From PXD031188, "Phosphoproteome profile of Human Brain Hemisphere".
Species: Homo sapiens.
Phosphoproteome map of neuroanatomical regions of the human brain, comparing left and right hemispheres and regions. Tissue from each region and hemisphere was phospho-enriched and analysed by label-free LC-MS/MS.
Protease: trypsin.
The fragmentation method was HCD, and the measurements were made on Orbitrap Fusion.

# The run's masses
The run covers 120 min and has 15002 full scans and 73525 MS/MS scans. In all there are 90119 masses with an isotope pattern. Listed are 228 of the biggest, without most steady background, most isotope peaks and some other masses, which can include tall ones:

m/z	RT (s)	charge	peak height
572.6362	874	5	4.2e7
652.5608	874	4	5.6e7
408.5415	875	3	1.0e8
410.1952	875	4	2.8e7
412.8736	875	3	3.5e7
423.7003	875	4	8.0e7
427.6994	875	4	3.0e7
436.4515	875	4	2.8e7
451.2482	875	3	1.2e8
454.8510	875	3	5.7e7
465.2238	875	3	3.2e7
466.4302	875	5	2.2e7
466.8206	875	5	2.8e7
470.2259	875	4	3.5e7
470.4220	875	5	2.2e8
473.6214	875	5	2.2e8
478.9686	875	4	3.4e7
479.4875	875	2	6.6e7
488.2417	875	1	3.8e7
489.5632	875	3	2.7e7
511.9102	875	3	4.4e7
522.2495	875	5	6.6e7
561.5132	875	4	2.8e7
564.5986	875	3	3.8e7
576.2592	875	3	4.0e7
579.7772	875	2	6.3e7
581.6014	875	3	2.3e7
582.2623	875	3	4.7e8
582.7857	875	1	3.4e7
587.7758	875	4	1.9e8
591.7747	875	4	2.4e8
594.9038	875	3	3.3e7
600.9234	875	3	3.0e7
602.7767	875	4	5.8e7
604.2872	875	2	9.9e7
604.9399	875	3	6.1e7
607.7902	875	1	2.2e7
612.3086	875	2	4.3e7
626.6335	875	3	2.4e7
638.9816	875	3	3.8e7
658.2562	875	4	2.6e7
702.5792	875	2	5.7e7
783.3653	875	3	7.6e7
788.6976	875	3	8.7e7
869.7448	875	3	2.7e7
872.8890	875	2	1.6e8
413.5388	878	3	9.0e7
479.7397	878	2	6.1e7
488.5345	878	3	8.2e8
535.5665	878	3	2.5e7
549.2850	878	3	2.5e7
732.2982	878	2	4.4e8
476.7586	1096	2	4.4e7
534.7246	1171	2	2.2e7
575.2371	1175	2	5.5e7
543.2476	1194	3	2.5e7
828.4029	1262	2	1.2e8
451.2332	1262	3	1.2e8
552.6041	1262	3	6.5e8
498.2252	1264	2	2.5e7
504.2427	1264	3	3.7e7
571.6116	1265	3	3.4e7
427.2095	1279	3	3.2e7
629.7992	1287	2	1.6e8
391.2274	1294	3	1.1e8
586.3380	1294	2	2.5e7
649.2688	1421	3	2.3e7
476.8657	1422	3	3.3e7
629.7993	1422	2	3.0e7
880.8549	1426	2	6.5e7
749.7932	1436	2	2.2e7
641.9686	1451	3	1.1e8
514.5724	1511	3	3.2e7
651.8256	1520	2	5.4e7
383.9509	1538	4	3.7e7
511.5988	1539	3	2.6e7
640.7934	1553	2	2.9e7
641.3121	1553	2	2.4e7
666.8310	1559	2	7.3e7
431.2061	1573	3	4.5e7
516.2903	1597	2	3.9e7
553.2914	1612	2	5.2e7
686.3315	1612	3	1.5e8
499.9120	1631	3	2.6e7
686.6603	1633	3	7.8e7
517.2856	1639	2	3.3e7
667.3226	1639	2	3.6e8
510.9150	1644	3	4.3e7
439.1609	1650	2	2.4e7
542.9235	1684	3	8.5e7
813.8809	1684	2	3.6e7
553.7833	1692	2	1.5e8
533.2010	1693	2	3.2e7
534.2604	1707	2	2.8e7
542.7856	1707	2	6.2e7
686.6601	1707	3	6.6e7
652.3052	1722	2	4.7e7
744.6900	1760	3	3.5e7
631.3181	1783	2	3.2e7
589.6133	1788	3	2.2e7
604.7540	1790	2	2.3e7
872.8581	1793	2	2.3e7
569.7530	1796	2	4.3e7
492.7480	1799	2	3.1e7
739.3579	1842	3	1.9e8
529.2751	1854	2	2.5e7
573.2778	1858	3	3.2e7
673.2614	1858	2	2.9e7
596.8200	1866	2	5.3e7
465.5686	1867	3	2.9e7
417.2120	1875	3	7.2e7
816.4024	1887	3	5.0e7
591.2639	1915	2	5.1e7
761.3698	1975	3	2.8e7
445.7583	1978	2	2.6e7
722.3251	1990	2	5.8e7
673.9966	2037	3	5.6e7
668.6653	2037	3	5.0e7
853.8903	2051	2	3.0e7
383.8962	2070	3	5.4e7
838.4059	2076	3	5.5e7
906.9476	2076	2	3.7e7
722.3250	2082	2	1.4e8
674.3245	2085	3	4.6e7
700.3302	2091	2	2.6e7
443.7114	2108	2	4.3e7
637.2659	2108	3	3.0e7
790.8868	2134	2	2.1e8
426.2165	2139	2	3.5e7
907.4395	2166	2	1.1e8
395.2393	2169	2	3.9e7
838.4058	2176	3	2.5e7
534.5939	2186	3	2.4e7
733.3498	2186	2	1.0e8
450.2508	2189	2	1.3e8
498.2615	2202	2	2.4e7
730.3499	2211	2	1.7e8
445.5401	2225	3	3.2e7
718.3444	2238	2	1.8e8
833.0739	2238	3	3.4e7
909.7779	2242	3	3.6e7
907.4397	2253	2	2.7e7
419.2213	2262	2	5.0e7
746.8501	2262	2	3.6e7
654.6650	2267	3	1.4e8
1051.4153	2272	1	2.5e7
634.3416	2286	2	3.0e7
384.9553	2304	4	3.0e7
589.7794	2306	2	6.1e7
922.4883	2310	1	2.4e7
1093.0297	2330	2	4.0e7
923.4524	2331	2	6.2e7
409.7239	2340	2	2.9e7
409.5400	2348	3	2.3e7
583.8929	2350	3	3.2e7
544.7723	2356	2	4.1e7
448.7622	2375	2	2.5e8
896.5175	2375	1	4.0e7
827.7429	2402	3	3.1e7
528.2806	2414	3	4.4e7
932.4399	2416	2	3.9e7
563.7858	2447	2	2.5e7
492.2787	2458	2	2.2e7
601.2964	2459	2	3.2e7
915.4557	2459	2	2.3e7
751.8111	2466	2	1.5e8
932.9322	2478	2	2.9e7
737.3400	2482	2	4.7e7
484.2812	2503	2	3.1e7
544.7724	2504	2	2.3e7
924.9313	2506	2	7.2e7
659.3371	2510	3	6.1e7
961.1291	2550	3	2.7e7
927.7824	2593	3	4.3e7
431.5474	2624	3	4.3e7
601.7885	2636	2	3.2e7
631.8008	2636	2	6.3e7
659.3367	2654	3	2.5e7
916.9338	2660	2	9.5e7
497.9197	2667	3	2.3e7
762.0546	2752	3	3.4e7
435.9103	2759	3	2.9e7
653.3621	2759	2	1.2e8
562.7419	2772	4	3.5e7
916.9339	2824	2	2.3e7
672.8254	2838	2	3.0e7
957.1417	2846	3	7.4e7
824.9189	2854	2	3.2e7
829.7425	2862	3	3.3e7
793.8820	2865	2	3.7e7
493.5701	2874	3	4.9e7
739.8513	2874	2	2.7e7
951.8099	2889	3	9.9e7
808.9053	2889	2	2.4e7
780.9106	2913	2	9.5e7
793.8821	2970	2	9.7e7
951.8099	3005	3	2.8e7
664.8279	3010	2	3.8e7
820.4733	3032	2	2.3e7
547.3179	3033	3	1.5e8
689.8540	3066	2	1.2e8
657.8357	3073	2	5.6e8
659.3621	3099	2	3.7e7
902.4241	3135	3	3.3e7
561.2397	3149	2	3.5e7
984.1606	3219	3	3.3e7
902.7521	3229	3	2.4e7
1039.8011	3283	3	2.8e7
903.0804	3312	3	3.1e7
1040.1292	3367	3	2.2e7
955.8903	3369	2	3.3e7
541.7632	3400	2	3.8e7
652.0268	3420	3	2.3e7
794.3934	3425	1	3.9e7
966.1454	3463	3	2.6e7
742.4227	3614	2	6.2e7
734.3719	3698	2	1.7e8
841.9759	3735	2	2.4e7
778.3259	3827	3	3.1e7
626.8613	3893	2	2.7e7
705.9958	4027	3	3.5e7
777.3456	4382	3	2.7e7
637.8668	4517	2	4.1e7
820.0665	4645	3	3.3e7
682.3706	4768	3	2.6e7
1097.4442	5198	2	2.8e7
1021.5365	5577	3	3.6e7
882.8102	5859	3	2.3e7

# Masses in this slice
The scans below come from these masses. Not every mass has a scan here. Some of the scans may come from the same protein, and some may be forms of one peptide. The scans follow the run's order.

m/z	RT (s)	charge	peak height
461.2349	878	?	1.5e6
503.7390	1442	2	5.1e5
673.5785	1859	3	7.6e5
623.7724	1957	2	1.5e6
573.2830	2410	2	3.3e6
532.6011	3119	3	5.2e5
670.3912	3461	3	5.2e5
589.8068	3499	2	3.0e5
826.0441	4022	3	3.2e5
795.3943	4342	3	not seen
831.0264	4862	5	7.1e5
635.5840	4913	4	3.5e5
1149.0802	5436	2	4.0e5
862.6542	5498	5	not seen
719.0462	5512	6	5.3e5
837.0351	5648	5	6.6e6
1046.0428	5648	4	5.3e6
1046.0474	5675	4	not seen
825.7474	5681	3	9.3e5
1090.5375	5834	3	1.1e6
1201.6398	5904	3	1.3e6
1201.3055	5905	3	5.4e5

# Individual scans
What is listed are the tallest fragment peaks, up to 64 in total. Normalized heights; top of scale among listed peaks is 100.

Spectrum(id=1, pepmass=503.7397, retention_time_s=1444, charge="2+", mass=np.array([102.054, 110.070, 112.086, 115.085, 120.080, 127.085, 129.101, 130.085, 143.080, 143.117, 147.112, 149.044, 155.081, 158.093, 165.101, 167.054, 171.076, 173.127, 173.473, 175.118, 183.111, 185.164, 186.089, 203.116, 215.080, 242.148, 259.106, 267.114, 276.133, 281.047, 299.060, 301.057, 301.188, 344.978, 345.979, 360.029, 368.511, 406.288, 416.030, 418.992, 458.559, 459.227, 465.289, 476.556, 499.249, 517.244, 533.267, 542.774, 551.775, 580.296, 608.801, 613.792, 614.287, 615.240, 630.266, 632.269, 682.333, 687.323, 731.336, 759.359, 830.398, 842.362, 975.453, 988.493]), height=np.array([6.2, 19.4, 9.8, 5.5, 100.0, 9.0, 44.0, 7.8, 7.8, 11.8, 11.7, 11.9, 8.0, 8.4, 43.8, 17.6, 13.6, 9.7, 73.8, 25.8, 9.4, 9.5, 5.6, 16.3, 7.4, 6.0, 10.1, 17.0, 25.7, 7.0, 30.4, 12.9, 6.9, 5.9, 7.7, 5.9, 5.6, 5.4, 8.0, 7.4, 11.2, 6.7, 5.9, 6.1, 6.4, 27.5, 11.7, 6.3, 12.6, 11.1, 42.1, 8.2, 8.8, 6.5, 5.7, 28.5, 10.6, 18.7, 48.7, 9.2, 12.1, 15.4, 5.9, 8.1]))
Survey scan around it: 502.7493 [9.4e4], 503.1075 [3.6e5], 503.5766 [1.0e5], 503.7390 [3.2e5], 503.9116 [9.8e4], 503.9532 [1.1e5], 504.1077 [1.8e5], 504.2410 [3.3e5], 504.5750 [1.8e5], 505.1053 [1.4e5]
Fragment ions: y1 at 175.118, y4 at 517.244, y5 at 632.269, y6 at 731.336, b2 at 276.133, y1-NH3 at 158.093, y5-NH3 at 615.240, y7-NH3 at 842.362, b2-NH3 at 259.106, imm R-NH3 at 112.086, imm F at 120.080
Ranked matches:
* FQVDNNNR (confidence 80%)

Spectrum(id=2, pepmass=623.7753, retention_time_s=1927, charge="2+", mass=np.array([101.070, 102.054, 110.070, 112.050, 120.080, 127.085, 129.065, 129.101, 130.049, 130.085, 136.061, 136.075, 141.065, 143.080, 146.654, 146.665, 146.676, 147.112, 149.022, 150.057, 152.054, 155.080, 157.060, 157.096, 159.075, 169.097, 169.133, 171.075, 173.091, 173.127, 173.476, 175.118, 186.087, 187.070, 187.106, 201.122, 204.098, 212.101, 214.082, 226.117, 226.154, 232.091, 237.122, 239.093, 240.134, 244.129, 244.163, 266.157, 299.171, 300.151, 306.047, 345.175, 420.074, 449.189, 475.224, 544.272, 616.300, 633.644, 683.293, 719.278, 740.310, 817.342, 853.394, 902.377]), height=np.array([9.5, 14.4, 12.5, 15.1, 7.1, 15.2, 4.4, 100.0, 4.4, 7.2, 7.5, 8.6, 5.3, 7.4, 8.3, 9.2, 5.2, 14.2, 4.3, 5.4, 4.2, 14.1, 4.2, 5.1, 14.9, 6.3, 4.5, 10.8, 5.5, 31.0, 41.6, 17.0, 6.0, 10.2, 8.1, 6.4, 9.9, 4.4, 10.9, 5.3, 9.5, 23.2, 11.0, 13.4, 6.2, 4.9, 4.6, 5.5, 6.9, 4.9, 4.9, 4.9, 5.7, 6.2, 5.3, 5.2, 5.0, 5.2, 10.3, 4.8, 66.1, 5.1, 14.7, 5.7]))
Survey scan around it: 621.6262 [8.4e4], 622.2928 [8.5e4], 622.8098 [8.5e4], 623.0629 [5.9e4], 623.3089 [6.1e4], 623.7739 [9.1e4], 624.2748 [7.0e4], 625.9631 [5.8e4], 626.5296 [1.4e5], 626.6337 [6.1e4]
Fragment ions: y1 at 147.112, y8 at 902.377, b4 at 345.175, y1-H2O at 129.101, y1-NH3 at 130.085, b2-H2O at 171.075, imm E at 102.054, imm Y at 136.075
Ranked matches:
* TSVGSSSSDEYK (confidence 50%)

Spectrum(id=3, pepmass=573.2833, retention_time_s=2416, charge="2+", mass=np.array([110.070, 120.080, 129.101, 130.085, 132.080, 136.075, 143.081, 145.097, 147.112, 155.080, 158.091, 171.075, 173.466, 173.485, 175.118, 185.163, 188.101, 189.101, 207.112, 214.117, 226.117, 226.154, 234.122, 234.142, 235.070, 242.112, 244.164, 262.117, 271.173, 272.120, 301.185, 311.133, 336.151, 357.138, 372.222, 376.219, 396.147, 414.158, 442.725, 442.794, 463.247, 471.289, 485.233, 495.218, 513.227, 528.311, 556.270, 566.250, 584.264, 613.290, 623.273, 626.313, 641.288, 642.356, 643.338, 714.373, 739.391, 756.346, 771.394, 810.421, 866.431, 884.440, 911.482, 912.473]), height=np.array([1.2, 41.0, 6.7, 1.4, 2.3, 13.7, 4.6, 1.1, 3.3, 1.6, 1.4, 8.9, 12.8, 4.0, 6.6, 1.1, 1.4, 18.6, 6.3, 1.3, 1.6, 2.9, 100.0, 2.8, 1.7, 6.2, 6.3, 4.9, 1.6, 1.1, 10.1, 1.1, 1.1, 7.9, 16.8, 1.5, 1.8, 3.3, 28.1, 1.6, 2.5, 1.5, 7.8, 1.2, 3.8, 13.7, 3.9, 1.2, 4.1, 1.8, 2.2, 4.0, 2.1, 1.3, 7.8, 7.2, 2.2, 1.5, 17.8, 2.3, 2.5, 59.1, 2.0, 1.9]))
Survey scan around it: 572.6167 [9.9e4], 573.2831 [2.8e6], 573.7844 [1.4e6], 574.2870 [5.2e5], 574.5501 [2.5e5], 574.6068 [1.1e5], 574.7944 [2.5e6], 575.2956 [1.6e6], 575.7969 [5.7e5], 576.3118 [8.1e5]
Fragment ions: y1 at 147.112, b2 at 262.117, b7 at 884.440, b7++ at 442.725, y1-H2O at 129.101, y1-NH3 at 130.085, b7-H2O at 866.431, a2 at 234.122, imm H at 110.070, imm F at 120.080
Ranked matches:
* FNEHIKDDK (confidence 25%)

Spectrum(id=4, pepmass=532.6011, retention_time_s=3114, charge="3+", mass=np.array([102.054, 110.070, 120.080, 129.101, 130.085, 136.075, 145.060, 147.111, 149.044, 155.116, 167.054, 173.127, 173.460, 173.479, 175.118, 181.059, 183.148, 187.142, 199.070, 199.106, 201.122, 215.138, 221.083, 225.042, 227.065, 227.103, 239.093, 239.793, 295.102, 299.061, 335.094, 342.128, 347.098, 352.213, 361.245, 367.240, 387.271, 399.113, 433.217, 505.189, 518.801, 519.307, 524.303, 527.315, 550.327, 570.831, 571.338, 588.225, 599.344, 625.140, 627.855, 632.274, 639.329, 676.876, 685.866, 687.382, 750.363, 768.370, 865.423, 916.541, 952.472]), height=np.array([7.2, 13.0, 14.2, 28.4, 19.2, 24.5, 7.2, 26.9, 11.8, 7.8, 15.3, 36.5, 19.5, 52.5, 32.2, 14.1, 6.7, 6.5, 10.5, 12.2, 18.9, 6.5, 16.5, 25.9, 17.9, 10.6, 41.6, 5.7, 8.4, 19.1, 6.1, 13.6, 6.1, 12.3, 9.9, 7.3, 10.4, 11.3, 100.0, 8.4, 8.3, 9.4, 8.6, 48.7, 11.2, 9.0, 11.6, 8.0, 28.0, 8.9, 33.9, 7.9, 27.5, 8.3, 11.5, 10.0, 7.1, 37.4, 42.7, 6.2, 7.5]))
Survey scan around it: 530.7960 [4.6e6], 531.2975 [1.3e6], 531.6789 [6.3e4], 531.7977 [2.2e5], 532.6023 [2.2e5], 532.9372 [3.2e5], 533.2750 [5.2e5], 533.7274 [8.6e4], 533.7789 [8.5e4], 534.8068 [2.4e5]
Fragment ions: y1 at 175.118, y3 at 387.271, y4 at 550.327, y5 at 687.382, y8++ at 527.315, y9++ at 570.831, y10++ at 599.344, y11++ at 627.855, b2 at 227.065, b4 at 399.113, y8-NH3++ at 518.801, a2 at 199.070, internal PIR at 367.240, imm H at 110.070, imm Y at 136.075, y8-NH3++ iso1 at 519.307
Ranked matches:
* (-17.03)-QDDGGSPIRHYLVR (confidence 99%)

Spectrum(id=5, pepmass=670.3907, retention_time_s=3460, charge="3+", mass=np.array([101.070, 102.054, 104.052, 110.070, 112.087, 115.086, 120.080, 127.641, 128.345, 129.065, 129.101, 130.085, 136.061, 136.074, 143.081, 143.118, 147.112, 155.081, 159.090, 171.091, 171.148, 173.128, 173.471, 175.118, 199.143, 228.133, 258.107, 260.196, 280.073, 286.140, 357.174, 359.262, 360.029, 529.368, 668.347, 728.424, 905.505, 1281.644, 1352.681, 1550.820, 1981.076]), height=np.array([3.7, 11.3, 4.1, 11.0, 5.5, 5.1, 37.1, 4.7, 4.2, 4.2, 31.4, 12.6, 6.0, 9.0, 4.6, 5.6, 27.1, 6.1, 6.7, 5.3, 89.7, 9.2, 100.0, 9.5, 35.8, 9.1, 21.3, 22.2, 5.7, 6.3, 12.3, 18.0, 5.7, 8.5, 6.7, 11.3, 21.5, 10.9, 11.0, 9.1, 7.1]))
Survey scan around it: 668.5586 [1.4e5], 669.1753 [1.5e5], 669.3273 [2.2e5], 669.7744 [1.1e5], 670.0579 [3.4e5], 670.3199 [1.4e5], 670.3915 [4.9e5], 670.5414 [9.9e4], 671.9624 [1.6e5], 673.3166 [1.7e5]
Fragment ions: y1 at 147.112, y2 at 260.196, y3 at 359.262, y5 at 529.368, y17++ at 905.505, b2 at 199.143, b15 at 1550.820, y1-H2O at 129.101, y1-NH3 at 130.085, a2 at 171.148, internal VAG at 228.133, internal AGE at 258.107, internal GEV at 286.140, internal EVQ at 357.174, imm Q at 101.070, imm E at 102.054, imm R-NH3 at 112.087
Ranked matches:
* VVAGEVQVQRLQGDAVVLK picked at isotope +1 (confidence 90%)

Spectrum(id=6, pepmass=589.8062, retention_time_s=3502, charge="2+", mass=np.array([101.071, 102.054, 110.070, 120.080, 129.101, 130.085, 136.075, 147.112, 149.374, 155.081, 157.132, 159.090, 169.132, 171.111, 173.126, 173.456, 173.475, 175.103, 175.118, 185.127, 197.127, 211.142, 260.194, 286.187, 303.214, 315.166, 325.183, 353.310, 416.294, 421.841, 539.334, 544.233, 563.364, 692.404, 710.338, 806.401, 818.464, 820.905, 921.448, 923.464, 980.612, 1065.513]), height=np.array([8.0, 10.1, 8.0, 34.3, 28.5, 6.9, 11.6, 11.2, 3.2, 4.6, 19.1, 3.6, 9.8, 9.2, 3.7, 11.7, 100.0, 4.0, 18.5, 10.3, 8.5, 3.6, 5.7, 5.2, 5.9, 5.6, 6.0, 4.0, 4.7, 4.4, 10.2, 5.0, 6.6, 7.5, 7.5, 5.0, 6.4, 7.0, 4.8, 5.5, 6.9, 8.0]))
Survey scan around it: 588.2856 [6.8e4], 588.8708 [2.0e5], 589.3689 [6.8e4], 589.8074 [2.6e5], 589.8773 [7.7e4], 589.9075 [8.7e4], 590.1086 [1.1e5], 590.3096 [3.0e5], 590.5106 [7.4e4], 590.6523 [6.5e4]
Fragment ions: y1 at 147.112, y2 at 260.194, y4 at 416.294, y5 at 563.364, y6 at 692.404, y1-NH3 at 130.085, b2-H2O at 155.081, imm F at 120.080
Ranked matches:
* TAAENEFVGLK (confidence 85%)

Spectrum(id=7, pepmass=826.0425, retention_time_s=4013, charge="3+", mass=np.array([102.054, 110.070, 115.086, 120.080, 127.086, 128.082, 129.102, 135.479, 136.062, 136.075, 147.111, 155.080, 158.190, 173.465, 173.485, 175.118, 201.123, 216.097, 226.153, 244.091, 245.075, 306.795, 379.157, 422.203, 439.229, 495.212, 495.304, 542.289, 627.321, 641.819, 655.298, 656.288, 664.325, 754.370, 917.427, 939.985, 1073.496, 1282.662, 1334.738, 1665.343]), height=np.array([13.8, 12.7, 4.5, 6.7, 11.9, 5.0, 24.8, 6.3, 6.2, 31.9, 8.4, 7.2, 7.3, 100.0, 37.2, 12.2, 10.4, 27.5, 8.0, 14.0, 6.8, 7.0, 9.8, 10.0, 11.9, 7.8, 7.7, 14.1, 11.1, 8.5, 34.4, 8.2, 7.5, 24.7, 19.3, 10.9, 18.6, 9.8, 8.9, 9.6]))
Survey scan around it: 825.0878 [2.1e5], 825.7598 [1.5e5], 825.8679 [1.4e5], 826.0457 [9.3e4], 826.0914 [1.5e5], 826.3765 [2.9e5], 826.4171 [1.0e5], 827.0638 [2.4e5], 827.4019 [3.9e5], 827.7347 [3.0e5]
Fragment ions: y1 at 175.118, y3 at 439.229, y5 at 655.298, y6 at 754.370, y7 at 917.427, b5 at 627.321, b9 at 1073.496, y3-NH3 at 422.203, imm E at 102.054, imm H at 110.070, imm F at 120.080, imm Y at 136.075
Ranked matches:
* ITQHFSTEEIEDEYVTDYTR (confidence 90%)

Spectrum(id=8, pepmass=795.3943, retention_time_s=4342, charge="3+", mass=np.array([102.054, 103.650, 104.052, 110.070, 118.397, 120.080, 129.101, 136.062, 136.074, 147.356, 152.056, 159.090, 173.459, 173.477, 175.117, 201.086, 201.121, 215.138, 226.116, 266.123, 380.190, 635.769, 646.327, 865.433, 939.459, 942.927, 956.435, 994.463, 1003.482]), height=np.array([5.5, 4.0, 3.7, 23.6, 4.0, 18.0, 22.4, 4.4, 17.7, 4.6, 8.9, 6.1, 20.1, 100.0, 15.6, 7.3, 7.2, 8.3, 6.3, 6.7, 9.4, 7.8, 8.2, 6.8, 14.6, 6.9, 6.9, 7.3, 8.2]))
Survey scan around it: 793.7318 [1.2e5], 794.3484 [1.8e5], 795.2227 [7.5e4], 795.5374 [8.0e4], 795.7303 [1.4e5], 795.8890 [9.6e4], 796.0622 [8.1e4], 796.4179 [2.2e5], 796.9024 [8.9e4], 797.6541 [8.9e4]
Fragment ions: none
Ranked matches: no peptide assigned

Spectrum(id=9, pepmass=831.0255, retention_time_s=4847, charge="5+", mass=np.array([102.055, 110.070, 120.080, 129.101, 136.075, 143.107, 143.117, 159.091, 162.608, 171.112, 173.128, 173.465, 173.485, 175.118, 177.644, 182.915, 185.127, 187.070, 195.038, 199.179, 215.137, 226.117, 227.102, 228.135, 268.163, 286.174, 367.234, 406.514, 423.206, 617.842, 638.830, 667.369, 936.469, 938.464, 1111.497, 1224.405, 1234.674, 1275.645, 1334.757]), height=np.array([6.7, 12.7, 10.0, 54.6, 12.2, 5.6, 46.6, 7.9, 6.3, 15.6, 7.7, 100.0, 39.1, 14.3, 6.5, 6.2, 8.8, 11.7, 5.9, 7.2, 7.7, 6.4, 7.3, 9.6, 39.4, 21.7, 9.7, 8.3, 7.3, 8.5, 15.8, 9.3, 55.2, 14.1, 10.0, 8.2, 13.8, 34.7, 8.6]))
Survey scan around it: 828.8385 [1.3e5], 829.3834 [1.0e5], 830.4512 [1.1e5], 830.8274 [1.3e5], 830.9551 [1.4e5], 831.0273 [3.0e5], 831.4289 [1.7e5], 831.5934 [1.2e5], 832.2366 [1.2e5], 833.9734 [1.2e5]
Fragment ions: y1 at 175.118, y8 at 936.469, y11 at 1234.674, y11++ at 617.842, y12++ at 667.369, b2 at 171.112, b3 at 228.135, a2 at 143.117, imm E at 102.055, imm H at 110.070, imm Y at 136.075, imm W at 159.091
Ranked matches:
* AVGEEVWHSKWYDAKEASMEGIVTIVGLKPETTYAVR picked at isotope +1 (confidence 60%)

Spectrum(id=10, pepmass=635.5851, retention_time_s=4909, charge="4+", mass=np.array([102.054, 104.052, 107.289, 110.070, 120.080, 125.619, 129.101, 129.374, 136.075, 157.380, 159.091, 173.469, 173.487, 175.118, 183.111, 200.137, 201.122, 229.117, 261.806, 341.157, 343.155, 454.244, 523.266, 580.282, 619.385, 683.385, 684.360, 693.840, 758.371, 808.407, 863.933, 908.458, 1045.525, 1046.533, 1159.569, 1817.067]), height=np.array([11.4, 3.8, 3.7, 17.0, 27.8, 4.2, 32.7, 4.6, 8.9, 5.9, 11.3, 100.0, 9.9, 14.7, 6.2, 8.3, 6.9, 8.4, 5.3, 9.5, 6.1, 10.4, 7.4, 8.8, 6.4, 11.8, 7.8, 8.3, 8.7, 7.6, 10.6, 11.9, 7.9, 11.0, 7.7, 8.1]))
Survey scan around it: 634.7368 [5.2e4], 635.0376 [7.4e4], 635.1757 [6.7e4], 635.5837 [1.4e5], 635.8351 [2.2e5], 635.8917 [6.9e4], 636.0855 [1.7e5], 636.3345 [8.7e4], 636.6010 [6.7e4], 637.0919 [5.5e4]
Fragment ions: y1 at 175.118, y5 at 619.385, y7 at 908.458, y8 at 1045.525, y8++ at 523.266, y9 at 1159.569, y9++ at 580.282, y11++ at 693.840, y12++ at 758.371, b6 at 683.385, internal PWG at 341.157, internal PWGI at 454.244, imm E at 102.054, imm H at 110.070, imm F at 120.080, imm W at 159.091
Ranked matches:
* KTPWGIIEVENLNHC(+57.02)EFALLR (confidence 90%)

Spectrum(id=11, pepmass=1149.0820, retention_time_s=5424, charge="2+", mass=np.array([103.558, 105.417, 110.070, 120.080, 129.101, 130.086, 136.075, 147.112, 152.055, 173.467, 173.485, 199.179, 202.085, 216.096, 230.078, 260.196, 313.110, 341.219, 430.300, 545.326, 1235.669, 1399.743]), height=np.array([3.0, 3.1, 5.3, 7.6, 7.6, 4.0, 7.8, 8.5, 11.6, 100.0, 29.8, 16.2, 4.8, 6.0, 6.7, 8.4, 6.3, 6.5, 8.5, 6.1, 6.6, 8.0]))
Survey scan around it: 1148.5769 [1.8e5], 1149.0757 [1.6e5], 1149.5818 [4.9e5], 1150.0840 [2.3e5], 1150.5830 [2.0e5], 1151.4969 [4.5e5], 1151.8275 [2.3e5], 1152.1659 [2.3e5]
Fragment ions: y1 at 147.112, y2 at 260.196, y4 at 430.300, y5 at 545.326, b3 at 341.219, y1-H2O at 129.101, y1-NH3 at 130.086, a2 at 199.179, imm Y at 136.075
Ranked matches:
* IINDDQSLYADVYLEDGLIK (confidence 90%)

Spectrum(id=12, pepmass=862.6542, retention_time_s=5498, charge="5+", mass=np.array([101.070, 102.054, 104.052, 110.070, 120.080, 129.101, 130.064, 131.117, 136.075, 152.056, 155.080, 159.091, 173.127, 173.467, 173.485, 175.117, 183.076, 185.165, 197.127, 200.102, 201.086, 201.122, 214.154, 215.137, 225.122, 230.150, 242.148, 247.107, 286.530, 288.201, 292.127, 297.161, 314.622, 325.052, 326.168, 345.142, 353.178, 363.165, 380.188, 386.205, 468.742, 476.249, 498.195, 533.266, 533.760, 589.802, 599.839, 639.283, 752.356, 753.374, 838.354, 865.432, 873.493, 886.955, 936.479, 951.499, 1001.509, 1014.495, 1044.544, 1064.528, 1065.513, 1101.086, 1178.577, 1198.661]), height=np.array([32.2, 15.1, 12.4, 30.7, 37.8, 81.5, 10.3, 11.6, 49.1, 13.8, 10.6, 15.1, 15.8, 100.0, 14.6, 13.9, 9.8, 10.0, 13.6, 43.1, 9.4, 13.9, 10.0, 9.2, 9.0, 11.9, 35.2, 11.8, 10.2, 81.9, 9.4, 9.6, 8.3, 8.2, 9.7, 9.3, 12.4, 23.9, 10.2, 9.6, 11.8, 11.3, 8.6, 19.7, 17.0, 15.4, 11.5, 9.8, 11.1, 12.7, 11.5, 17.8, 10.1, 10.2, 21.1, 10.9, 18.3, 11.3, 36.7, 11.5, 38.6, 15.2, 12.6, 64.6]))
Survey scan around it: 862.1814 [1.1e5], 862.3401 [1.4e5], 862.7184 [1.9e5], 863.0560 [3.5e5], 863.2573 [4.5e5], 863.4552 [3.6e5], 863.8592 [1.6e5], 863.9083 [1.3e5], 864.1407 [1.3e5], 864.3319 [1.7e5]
Fragment ions: y1 at 175.117, y2 at 288.201, y8 at 873.493, y11 at 1198.661, y11++ at 599.839, y17++ at 951.499, y19++ at 1044.544, y20++ at 1101.086, b6 at 752.356, b7 at 865.432, b8 at 936.479, b8++ at 468.742, b9 at 1065.513, b9++ at 533.266, b10 at 1178.577, b10++ at 589.802, b13++ at 753.374, y3-NH3 at 386.205, b4-H2O at 476.249, internal PDL at 326.168, internal QYA at 363.165, imm Q at 101.070, imm E at 102.054, imm M at 104.052, imm H at 110.070, imm Y at 136.075
Ranked matches:
* KVHEEEIAELQAQIQYAQISVEMDVTKPDLSAALKDIR (confidence 90%)

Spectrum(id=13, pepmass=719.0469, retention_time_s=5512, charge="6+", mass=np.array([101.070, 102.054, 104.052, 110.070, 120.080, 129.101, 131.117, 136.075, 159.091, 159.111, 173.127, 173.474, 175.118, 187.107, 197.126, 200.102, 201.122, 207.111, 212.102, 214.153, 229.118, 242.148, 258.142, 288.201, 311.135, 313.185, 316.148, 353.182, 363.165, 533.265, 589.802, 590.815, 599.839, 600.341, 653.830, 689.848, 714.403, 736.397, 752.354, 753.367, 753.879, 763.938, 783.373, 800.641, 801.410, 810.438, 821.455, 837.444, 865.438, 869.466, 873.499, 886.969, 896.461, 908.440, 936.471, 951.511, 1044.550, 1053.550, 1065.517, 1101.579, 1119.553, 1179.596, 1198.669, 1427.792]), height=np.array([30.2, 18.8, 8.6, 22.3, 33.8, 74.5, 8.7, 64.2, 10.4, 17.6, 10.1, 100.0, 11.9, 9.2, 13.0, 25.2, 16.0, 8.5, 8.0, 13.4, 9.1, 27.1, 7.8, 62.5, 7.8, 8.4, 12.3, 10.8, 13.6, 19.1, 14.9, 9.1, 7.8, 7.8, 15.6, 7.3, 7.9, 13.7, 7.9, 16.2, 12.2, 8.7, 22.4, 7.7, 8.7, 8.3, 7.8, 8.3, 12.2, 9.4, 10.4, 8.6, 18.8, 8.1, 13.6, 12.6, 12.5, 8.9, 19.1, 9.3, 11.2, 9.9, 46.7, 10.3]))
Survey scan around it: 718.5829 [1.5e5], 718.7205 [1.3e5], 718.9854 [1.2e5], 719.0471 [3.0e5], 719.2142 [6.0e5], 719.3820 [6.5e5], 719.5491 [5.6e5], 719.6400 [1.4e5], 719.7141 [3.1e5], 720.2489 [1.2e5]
The same neutral mass as scan 12, at another charge and at about the same time. Shared peaks include that scan's b13++, y1, y2, y8, y11, y11++, y17++ and y19++.
Fragment ions: y1 at 175.118, y2 at 288.201, y8 at 873.499, y11 at 1198.669, y11++ at 599.839, y13 at 1427.792, y13++ at 714.403, y14++ at 763.938, y15++ at 821.455, y16++ at 886.969, y17++ at 951.511, y19++ at 1044.550, b6 at 752.354, b7 at 865.438, b8 at 936.471, b9 at 1065.517, b9++ at 533.265, b10++ at 589.802, b11++ at 653.830, b13++ at 753.367, b14-NH3++ at 801.410, a7 at 837.444, internal LQA at 313.185, internal SVE at 316.148, internal QYA at 363.165, imm Q at 101.070, imm E at 102.054, imm M at 104.052, imm H at 110.070, imm Y at 136.075, y11++ iso1 at 600.341
Ranked matches:
* KVHEEEIAELQAQIQYAQISVEMDVTKPDLSAALKDIR (confidence 90%)

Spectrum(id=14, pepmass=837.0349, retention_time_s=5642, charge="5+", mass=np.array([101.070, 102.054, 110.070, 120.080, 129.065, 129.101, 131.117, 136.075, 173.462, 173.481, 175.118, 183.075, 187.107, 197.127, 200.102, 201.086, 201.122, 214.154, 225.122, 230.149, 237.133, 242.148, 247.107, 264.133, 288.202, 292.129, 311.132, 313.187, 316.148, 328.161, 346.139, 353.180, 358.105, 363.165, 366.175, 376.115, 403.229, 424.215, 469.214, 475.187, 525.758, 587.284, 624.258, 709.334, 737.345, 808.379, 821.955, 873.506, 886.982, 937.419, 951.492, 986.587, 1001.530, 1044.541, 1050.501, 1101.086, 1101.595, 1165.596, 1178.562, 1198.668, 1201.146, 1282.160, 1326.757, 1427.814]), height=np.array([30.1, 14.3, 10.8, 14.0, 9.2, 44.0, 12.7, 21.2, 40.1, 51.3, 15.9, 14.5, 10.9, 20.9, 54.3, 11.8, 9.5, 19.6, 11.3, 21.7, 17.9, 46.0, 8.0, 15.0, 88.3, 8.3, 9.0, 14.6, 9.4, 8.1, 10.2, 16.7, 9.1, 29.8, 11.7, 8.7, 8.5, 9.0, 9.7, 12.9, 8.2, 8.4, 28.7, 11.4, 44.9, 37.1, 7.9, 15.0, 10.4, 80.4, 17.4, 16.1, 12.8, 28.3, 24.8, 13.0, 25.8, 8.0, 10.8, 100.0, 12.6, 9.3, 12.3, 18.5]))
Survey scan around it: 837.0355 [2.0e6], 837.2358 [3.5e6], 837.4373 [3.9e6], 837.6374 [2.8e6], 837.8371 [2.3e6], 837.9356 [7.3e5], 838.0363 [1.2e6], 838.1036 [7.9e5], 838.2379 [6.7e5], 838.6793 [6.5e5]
Compared with scan 12, this peptide measures about 128.10 Da lighter. Shared peaks include scan 12's y1, y2, y8, y11, y17++, y19++ and y20++. Moved by the same mass, divided by the ion's charge: that scan's b6 to 624.258 (b5 here), b7 to 737.345 (b6 here), b8 to 808.379 (b7 here), b9 to 937.419 (b8 here), b9++ to 469.214 (b8++ here).
Fragment ions: y1 at 175.118, y2 at 288.202, y3 at 403.229, y8 at 873.506, y9 at 986.587, y11 at 1198.668, y12 at 1326.757, y13 at 1427.814, y16++ at 886.982, y17++ at 951.492, y19++ at 1044.541, y20++ at 1101.086, y23++ at 1282.160, b2 at 237.133, b3 at 366.175, b5 at 624.258, b6 at 737.345, b7 at 808.379, b8 at 937.419, b8++ at 469.214, b9 at 1050.501, b9++ at 525.758, b10 at 1178.562, internal AE-H2O at 183.075, internal SV at 187.107, internal QA at 200.102, internal AE at 201.086, internal IS at 201.122, internal LQ-CO at 214.154, internal TK at 230.149, internal LQ at 242.148, internal QY-CO at 264.133, internal QY at 292.129, internal LQA at 313.187, internal SVE at 316.148, internal QAQ at 328.161, internal MDV at 346.139, internal EMD-H2O at 358.105, internal QYA at 363.165, internal EMD at 376.115, imm Q at 101.070, imm E at 102.054, imm H at 110.070, imm Y at 136.075, y20++ iso1 at 1101.595
Ranked matches:
* VHEEEIAELQAQIQYAQISVEMDVTKPDLSAALKDIR (confidence 99%)

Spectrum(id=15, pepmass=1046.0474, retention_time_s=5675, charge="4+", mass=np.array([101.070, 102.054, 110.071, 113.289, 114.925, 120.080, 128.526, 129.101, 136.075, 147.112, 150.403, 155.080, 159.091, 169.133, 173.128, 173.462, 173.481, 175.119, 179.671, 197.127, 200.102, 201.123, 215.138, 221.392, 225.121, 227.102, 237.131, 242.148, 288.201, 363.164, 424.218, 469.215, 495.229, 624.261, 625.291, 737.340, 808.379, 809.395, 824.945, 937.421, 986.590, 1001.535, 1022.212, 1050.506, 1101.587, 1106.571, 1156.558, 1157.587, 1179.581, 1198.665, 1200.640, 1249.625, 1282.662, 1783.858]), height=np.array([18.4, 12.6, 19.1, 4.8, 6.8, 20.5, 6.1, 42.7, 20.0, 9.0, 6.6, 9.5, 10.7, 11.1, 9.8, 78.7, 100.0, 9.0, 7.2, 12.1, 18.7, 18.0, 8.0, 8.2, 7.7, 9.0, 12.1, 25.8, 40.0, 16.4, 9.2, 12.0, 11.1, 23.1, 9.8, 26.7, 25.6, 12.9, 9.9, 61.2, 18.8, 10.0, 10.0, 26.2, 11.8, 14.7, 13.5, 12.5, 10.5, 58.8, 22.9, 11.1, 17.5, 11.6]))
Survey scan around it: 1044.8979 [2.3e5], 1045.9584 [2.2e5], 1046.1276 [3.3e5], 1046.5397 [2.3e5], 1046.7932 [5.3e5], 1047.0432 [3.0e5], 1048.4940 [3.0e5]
The same neutral mass as scan 14, in a different charge state. The peaks in common include scan 14's b7, b8, b8++, b9, y1, y2, y9 and y11.
Fragment ions: y1 at 175.119, y2 at 288.201, y9 at 986.590, y11 at 1198.665, y22++ at 1200.640, b2 at 237.131, b4 at 495.229, b5 at 624.261, b6 at 737.340, b7 at 808.379, b8 at 937.421, b8++ at 469.215, b9 at 1050.506, b11 at 1249.625, internal QYA at 363.164, imm Q at 101.070, imm E at 102.054, imm H at 110.071, imm Y at 136.075
Ranked matches:
* VHEEEIAELQAQIQYAQISVEMDVTKPDLSAALKDIR (confidence 90%)

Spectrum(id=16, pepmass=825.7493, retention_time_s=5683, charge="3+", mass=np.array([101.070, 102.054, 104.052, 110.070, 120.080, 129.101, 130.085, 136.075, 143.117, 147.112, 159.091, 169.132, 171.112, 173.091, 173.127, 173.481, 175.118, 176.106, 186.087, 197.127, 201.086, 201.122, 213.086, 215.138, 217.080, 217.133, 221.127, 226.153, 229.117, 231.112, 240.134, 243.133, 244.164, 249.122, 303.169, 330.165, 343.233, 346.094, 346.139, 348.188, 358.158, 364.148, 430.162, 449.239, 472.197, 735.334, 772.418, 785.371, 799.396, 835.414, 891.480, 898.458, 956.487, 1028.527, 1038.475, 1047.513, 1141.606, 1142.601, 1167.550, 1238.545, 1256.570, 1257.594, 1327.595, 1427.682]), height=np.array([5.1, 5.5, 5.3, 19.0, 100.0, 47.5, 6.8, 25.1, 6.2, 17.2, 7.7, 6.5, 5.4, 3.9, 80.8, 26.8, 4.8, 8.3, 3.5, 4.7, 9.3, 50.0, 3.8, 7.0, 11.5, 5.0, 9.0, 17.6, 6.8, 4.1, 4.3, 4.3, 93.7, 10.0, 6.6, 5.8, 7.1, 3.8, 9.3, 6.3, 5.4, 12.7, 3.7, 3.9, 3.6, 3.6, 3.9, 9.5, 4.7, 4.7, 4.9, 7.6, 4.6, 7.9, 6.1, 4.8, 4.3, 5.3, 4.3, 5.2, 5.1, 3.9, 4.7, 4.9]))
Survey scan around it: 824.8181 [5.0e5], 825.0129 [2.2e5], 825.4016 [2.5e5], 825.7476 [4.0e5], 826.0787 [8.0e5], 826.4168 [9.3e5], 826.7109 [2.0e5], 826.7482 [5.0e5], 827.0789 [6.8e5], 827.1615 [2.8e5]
Fragment ions: y1 at 147.112, y2 at 244.164, y3 at 343.233, y8 at 891.480, y9 at 1028.527, y10 at 1141.606, y15++ at 835.414, y17++ at 956.487, b2 at 201.122, b3 at 348.188, b4 at 449.239, y1-H2O at 129.101, y1-NH3 at 130.085, y2-H2O at 226.153, a2 at 173.127, internal VA-CO at 143.117, internal VP-CO at 169.132, internal VA at 171.112, internal EA-CO at 173.091, internal VP at 197.127, internal EA at 201.086, internal LE-CO at 215.138, internal TD at 217.080, internal FT-CO at 221.127, internal DL at 229.117, internal FT-H2O at 231.112, internal LE at 243.133, internal FT at 249.122, internal TDL at 330.165, internal FTD-H2O at 346.139, internal DLE at 358.158, internal FTD at 364.148, imm E at 102.054, imm H at 110.070, imm F at 120.080, y10 iso1 at 1142.601
Ranked matches:
* SLFTDLEAENDVLHC(+57.02)VAFAVPK (confidence 99%)

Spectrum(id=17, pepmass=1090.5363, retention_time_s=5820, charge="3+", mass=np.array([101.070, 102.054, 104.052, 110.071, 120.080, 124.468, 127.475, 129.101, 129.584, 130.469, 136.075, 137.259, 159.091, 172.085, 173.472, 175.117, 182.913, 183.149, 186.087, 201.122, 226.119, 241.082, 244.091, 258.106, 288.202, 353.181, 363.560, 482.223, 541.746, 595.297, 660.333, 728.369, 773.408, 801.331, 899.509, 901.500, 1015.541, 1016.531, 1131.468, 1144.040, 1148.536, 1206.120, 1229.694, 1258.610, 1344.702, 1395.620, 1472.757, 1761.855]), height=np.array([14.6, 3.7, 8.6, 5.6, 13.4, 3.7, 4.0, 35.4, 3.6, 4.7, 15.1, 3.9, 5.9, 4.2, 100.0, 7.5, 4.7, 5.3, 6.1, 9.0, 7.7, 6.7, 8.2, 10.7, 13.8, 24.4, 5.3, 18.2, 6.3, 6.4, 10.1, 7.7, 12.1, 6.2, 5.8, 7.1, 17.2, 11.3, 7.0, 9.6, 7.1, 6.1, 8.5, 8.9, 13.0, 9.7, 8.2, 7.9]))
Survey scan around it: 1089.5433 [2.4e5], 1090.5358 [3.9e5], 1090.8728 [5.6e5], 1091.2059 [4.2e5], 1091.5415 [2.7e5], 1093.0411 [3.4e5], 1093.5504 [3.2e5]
Fragment ions: y1 at 175.117, y2 at 288.202, y5 at 660.333, y6 at 773.408, y7 at 901.500, y8 at 1015.541, y10 at 1229.694, y11 at 1344.702, y12 at 1472.757, y15 at 1761.855, b3 at 353.181, b4 at 482.223, b5 at 595.297, b12 at 1395.620, y12-NH3++ at 728.369, imm Q at 101.070, imm E at 102.054, imm M at 104.052
Ranked matches:
* (-17.03)-QLQELEDKQNADISAMQDTINKLENELR (confidence 99%)

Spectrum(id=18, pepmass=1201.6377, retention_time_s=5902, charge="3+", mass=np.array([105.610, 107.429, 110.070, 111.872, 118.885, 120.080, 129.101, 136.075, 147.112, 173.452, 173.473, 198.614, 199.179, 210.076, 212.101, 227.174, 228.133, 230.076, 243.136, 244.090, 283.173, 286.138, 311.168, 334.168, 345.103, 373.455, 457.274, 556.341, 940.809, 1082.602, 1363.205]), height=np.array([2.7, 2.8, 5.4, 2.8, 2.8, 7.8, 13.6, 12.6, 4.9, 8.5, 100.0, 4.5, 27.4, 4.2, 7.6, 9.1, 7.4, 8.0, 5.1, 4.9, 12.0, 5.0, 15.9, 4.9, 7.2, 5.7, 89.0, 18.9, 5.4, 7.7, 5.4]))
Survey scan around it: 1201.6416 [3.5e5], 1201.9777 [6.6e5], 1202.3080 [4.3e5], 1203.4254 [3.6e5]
Fragment ions: y1 at 147.112, y5 at 457.274, y6 at 556.341, b2 at 227.174, y1-H2O at 129.101, a2 at 199.179, internal PGG at 212.101, internal IN at 228.133, internal ND at 230.076, internal DQ at 244.090, internal ADV at 286.138, internal VPGG at 311.168, internal NDD at 345.103, imm Y at 136.075
Ranked matches:
* IINDDQSLYADVYLEDGLIKQIGENLIVPGGVK picked at isotope +1 (confidence 50%)
* IIN(+0.98)DDQSLYADVYLEDGLIKQIGENLIVPGGVK (confidence 5%)
The 1 Da shift has two readings: isotope or deamidation.

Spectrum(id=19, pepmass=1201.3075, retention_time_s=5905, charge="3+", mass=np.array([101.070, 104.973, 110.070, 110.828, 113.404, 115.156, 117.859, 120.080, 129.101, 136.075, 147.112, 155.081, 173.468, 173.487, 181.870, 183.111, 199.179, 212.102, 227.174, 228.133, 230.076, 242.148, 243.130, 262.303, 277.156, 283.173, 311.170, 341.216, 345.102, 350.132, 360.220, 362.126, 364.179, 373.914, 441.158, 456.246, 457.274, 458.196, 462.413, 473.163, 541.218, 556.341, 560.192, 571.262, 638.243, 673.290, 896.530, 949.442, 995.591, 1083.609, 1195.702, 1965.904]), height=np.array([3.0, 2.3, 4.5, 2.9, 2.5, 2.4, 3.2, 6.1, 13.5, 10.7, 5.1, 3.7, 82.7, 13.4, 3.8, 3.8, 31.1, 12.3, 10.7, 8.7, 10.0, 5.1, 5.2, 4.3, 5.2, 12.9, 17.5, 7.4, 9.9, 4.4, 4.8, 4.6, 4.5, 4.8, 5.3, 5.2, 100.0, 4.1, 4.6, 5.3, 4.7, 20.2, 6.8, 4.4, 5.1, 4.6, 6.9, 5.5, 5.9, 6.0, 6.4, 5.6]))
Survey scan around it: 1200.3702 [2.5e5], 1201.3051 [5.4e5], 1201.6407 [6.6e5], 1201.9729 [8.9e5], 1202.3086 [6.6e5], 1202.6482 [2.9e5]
Fragment ions: y1 at 147.112, y4 at 360.220, y5 at 457.274, y6 at 556.341, y12 at 1195.702, b2 at 227.174, b3 at 341.216, b4 at 456.246, y1-H2O at 129.101, a2 at 199.179, internal PGG at 212.102, internal VPGG at 311.170, internal NDD at 345.102, internal YAD at 350.132, internal NDDQ at 473.163, imm Q at 101.070, imm Y at 136.075
Ranked matches:
* IINDDQSLYADVYLEDGLIKQIGENLIVPGGVK (confidence 90%)

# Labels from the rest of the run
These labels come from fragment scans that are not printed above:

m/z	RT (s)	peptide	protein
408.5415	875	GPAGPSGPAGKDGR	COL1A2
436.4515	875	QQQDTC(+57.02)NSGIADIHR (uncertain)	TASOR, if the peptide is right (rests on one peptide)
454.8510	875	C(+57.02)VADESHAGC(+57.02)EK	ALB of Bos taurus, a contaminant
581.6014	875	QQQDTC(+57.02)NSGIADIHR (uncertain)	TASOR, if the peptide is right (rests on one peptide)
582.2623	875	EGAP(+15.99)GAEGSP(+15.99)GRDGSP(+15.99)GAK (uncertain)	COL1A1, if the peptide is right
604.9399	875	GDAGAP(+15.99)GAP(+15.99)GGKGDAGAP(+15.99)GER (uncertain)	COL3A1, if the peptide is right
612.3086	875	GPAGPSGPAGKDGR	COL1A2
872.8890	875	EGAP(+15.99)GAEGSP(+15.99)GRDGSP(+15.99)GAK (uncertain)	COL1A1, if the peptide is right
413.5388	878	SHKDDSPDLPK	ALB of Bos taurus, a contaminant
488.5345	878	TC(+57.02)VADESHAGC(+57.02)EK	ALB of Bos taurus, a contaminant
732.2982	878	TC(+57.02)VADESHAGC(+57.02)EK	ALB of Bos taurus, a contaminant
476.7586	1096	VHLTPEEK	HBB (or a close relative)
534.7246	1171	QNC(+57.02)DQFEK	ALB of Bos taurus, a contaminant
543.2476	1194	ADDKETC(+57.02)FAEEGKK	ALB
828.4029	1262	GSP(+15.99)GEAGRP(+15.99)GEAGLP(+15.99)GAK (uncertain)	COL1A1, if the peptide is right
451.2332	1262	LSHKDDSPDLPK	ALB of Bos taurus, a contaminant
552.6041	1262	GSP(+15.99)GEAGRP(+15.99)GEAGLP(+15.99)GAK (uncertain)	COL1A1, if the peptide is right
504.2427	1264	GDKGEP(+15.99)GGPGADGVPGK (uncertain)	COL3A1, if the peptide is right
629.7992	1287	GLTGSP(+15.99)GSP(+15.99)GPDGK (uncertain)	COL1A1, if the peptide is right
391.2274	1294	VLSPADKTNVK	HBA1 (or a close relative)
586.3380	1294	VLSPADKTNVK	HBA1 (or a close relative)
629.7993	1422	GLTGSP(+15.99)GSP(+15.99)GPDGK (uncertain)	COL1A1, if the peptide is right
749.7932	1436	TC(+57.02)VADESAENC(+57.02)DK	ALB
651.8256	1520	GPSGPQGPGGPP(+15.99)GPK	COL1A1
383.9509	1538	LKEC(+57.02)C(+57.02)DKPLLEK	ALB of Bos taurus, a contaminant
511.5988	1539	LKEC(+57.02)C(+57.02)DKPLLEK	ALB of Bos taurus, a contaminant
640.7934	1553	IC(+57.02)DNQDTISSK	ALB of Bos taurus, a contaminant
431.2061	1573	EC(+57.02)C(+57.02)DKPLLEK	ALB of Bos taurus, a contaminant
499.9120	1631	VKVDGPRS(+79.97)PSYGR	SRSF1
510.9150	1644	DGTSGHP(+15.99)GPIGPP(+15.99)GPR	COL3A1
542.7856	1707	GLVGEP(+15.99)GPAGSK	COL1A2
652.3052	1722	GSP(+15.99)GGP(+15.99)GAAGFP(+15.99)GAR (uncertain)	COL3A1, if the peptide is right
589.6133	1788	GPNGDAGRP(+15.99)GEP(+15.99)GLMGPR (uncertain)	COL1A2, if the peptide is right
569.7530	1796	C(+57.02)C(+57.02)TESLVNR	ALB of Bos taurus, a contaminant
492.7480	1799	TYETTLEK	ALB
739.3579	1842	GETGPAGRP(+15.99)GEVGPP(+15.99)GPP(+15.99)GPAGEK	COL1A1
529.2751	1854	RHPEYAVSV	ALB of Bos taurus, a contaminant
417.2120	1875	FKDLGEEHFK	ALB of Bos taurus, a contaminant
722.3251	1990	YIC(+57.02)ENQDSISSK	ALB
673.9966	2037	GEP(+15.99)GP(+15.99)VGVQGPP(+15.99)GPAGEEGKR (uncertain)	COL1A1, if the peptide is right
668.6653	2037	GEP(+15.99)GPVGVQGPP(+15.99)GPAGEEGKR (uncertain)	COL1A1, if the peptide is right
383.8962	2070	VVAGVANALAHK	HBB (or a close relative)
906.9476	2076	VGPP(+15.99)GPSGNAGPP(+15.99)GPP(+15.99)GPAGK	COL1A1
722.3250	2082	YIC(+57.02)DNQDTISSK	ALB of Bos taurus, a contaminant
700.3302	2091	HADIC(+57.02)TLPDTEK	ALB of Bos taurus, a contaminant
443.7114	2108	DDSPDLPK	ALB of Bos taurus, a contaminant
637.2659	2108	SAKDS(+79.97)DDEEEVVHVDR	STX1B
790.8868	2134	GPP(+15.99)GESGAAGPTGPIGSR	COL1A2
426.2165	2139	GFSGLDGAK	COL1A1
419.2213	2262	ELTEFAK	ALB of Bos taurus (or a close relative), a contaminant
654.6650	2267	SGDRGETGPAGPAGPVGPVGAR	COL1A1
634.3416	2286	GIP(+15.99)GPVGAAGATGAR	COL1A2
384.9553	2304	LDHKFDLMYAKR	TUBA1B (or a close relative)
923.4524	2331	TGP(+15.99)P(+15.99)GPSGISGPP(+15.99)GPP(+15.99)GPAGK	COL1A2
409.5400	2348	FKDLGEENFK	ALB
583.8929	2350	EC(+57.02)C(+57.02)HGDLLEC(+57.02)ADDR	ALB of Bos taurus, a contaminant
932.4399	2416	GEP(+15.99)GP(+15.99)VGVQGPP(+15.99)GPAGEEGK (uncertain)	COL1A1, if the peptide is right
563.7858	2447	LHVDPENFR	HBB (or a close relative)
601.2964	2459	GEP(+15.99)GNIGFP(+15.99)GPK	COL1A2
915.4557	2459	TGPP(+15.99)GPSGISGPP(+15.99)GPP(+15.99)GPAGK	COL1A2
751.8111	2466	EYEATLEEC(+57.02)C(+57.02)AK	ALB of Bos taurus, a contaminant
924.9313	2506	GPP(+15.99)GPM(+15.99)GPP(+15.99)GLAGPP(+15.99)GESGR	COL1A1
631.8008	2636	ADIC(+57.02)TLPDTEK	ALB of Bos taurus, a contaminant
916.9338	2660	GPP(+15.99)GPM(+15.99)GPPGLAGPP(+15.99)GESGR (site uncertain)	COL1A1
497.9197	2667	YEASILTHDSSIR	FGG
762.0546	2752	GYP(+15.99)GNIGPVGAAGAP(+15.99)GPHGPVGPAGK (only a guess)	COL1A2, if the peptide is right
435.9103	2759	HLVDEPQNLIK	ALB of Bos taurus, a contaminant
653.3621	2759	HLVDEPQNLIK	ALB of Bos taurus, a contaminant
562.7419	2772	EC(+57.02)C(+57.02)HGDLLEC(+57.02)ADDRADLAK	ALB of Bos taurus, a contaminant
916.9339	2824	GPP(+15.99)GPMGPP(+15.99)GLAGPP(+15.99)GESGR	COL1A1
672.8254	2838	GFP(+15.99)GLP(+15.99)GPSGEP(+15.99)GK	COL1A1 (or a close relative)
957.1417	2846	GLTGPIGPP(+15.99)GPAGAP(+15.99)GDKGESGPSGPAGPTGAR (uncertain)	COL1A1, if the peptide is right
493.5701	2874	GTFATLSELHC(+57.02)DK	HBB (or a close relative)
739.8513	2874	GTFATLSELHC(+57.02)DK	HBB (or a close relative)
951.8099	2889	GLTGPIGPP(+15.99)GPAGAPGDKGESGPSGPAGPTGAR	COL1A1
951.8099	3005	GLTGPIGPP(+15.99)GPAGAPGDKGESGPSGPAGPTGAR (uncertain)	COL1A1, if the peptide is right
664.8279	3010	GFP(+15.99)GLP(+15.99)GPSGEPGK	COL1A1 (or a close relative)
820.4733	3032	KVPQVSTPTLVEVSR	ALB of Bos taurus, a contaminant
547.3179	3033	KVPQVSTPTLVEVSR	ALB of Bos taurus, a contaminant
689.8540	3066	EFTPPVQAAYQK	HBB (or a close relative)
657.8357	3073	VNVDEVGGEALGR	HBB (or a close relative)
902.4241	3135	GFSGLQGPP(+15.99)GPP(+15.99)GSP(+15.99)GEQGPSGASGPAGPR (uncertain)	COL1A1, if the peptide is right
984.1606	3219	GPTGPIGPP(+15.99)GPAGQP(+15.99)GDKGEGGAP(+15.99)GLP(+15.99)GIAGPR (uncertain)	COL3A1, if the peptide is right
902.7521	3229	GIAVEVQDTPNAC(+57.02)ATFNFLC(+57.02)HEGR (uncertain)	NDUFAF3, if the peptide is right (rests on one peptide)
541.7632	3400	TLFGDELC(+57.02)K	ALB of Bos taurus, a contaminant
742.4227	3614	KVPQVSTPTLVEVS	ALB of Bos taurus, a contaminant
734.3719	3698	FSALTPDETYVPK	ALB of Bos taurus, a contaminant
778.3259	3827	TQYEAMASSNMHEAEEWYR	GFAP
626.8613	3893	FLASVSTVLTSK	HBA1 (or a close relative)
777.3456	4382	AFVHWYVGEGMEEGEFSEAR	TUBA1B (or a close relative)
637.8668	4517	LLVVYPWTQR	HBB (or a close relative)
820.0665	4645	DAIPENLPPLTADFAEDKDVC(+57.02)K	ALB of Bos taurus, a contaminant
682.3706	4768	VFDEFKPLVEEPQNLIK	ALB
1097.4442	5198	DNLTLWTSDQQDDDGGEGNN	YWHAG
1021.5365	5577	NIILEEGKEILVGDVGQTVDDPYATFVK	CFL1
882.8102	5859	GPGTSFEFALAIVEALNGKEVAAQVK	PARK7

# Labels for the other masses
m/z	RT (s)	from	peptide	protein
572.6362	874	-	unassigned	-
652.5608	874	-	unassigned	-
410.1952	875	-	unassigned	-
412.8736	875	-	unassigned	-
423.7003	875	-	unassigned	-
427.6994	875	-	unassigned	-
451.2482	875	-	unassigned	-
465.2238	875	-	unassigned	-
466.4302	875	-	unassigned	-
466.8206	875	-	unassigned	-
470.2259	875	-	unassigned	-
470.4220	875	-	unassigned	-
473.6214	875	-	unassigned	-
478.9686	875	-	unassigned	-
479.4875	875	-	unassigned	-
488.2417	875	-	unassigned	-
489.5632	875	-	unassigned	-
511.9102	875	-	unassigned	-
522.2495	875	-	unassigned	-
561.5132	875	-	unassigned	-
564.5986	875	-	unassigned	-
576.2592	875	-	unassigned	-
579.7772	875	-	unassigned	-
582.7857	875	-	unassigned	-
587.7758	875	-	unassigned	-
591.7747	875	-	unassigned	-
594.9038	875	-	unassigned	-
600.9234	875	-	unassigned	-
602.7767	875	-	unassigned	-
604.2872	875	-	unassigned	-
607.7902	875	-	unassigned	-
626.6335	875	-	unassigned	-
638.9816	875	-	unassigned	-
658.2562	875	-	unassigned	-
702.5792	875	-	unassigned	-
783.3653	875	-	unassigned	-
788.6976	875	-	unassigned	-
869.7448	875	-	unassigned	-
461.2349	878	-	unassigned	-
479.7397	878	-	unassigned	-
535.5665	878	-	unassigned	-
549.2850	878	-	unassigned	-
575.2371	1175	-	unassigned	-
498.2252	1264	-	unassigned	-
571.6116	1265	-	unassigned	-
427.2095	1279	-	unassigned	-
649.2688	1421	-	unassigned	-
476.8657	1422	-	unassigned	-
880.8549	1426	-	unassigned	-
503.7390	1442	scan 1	FQVDNNNR (uncertain)	A2M, if the peptide is right
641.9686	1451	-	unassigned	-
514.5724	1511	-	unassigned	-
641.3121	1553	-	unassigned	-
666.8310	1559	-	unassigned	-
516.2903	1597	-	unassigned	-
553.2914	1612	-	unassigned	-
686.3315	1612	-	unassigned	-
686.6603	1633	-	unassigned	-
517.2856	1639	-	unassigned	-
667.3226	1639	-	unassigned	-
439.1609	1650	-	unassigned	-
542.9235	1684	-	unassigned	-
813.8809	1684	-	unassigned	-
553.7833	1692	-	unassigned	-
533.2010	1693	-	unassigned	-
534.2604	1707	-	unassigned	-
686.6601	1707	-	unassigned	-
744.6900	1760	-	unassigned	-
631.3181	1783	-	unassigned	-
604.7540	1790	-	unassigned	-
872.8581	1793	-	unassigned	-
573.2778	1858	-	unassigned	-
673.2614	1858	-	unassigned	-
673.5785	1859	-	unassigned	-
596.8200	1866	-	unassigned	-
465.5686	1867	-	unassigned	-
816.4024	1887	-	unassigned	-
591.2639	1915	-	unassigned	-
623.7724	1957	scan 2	TSVGSSSSDEYK (only a guess)	PCLO, if the peptide is right
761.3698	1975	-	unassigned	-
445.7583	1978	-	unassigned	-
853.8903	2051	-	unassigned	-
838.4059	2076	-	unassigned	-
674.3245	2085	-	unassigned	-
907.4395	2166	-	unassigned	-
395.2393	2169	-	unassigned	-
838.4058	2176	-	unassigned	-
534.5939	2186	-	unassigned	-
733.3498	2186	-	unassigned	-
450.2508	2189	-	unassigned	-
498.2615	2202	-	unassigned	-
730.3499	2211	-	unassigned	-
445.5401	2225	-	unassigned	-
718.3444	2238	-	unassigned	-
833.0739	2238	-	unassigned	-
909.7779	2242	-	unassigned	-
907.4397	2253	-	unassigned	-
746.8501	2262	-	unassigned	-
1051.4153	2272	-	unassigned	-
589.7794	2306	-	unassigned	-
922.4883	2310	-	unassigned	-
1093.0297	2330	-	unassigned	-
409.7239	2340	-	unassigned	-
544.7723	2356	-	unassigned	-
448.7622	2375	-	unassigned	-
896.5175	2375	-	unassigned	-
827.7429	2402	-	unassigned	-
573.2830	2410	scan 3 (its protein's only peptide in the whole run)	FNEHIKDDK (only a guess)	R3HDM1, if the peptide is right (rests on one peptide)
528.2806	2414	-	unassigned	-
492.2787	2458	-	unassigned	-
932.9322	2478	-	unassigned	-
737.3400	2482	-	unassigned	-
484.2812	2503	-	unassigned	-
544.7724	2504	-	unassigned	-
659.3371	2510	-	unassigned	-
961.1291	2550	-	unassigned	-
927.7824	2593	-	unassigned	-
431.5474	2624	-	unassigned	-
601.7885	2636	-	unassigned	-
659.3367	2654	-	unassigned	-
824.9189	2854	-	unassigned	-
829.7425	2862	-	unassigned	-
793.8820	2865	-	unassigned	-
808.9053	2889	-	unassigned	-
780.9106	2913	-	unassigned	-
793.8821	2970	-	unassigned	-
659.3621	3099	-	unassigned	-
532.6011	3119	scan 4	(-17.03)-QDDGGSPIRHYLVR	NCAM1
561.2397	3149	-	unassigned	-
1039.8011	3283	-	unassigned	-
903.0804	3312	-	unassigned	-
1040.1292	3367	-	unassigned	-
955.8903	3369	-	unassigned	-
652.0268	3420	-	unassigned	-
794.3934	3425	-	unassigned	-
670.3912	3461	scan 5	VVAGEVQVQRLQGDAVVLK picked at isotope +1	IGSF8
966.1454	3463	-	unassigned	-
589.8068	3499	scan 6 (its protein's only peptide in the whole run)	TAAENEFVGLK	KRT76 (or a close relative), a contaminant (rests on one peptide)
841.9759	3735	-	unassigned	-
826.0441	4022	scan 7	ITQHFSTEEIEDEYVTDYTR	PCLO
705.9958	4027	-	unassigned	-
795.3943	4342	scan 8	unassigned	-
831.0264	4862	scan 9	AVGEEVWHSKWYDAKEASMEGIVTIVGLKPETTYAVR picked at isotope +1 (uncertain)	NCAM1, if the peptide is right
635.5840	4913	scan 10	KTPWGIIEVENLNHC(+57.02)EFALLR	SEPTIN3
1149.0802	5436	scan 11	IINDDQSLYADVYLEDGLIK	CRMP1
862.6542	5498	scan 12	KVHEEEIAELQAQIQYAQISVEMDVTKPDLSAALKDIR	NEFL
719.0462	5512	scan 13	KVHEEEIAELQAQIQYAQISVEMDVTKPDLSAALKDIR	NEFL
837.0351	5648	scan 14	VHEEEIAELQAQIQYAQISVEMDVTKPDLSAALKDIR	NEFL
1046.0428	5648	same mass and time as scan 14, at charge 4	VHEEEIAELQAQIQYAQISVEMDVTKPDLSAALKDIR	NEFL
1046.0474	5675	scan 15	VHEEEIAELQAQIQYAQISVEMDVTKPDLSAALKDIR	NEFL
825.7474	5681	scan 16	SLFTDLEAENDVLHC(+57.02)VAFAVPK	A2M
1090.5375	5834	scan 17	(-17.03)-QLQELEDKQNADISAMQDTINKLENELR	NEFL
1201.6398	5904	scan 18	IINDDQSLYADVYLEDGLIKQIGENLIVPGGVK picked at isotope +1 (only a guess)	CRMP1, if the peptide is right
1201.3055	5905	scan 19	IINDDQSLYADVYLEDGLIKQIGENLIVPGGVK	CRMP1

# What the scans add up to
- Scans 11 and 19: 2 peptides of Dihydropyrimidinase-related protein 1 (CRMP1, Q14194). These scans cover residues 24-56 of its 572 residues. Scan 18 may belong here too.
- Scans 12, 13, 14, 15 and 17: 3 peptides of Neurofilament light polypeptide (NEFL, P07196). These scans cover residues 225-262 and 332-359 of its 543 residues.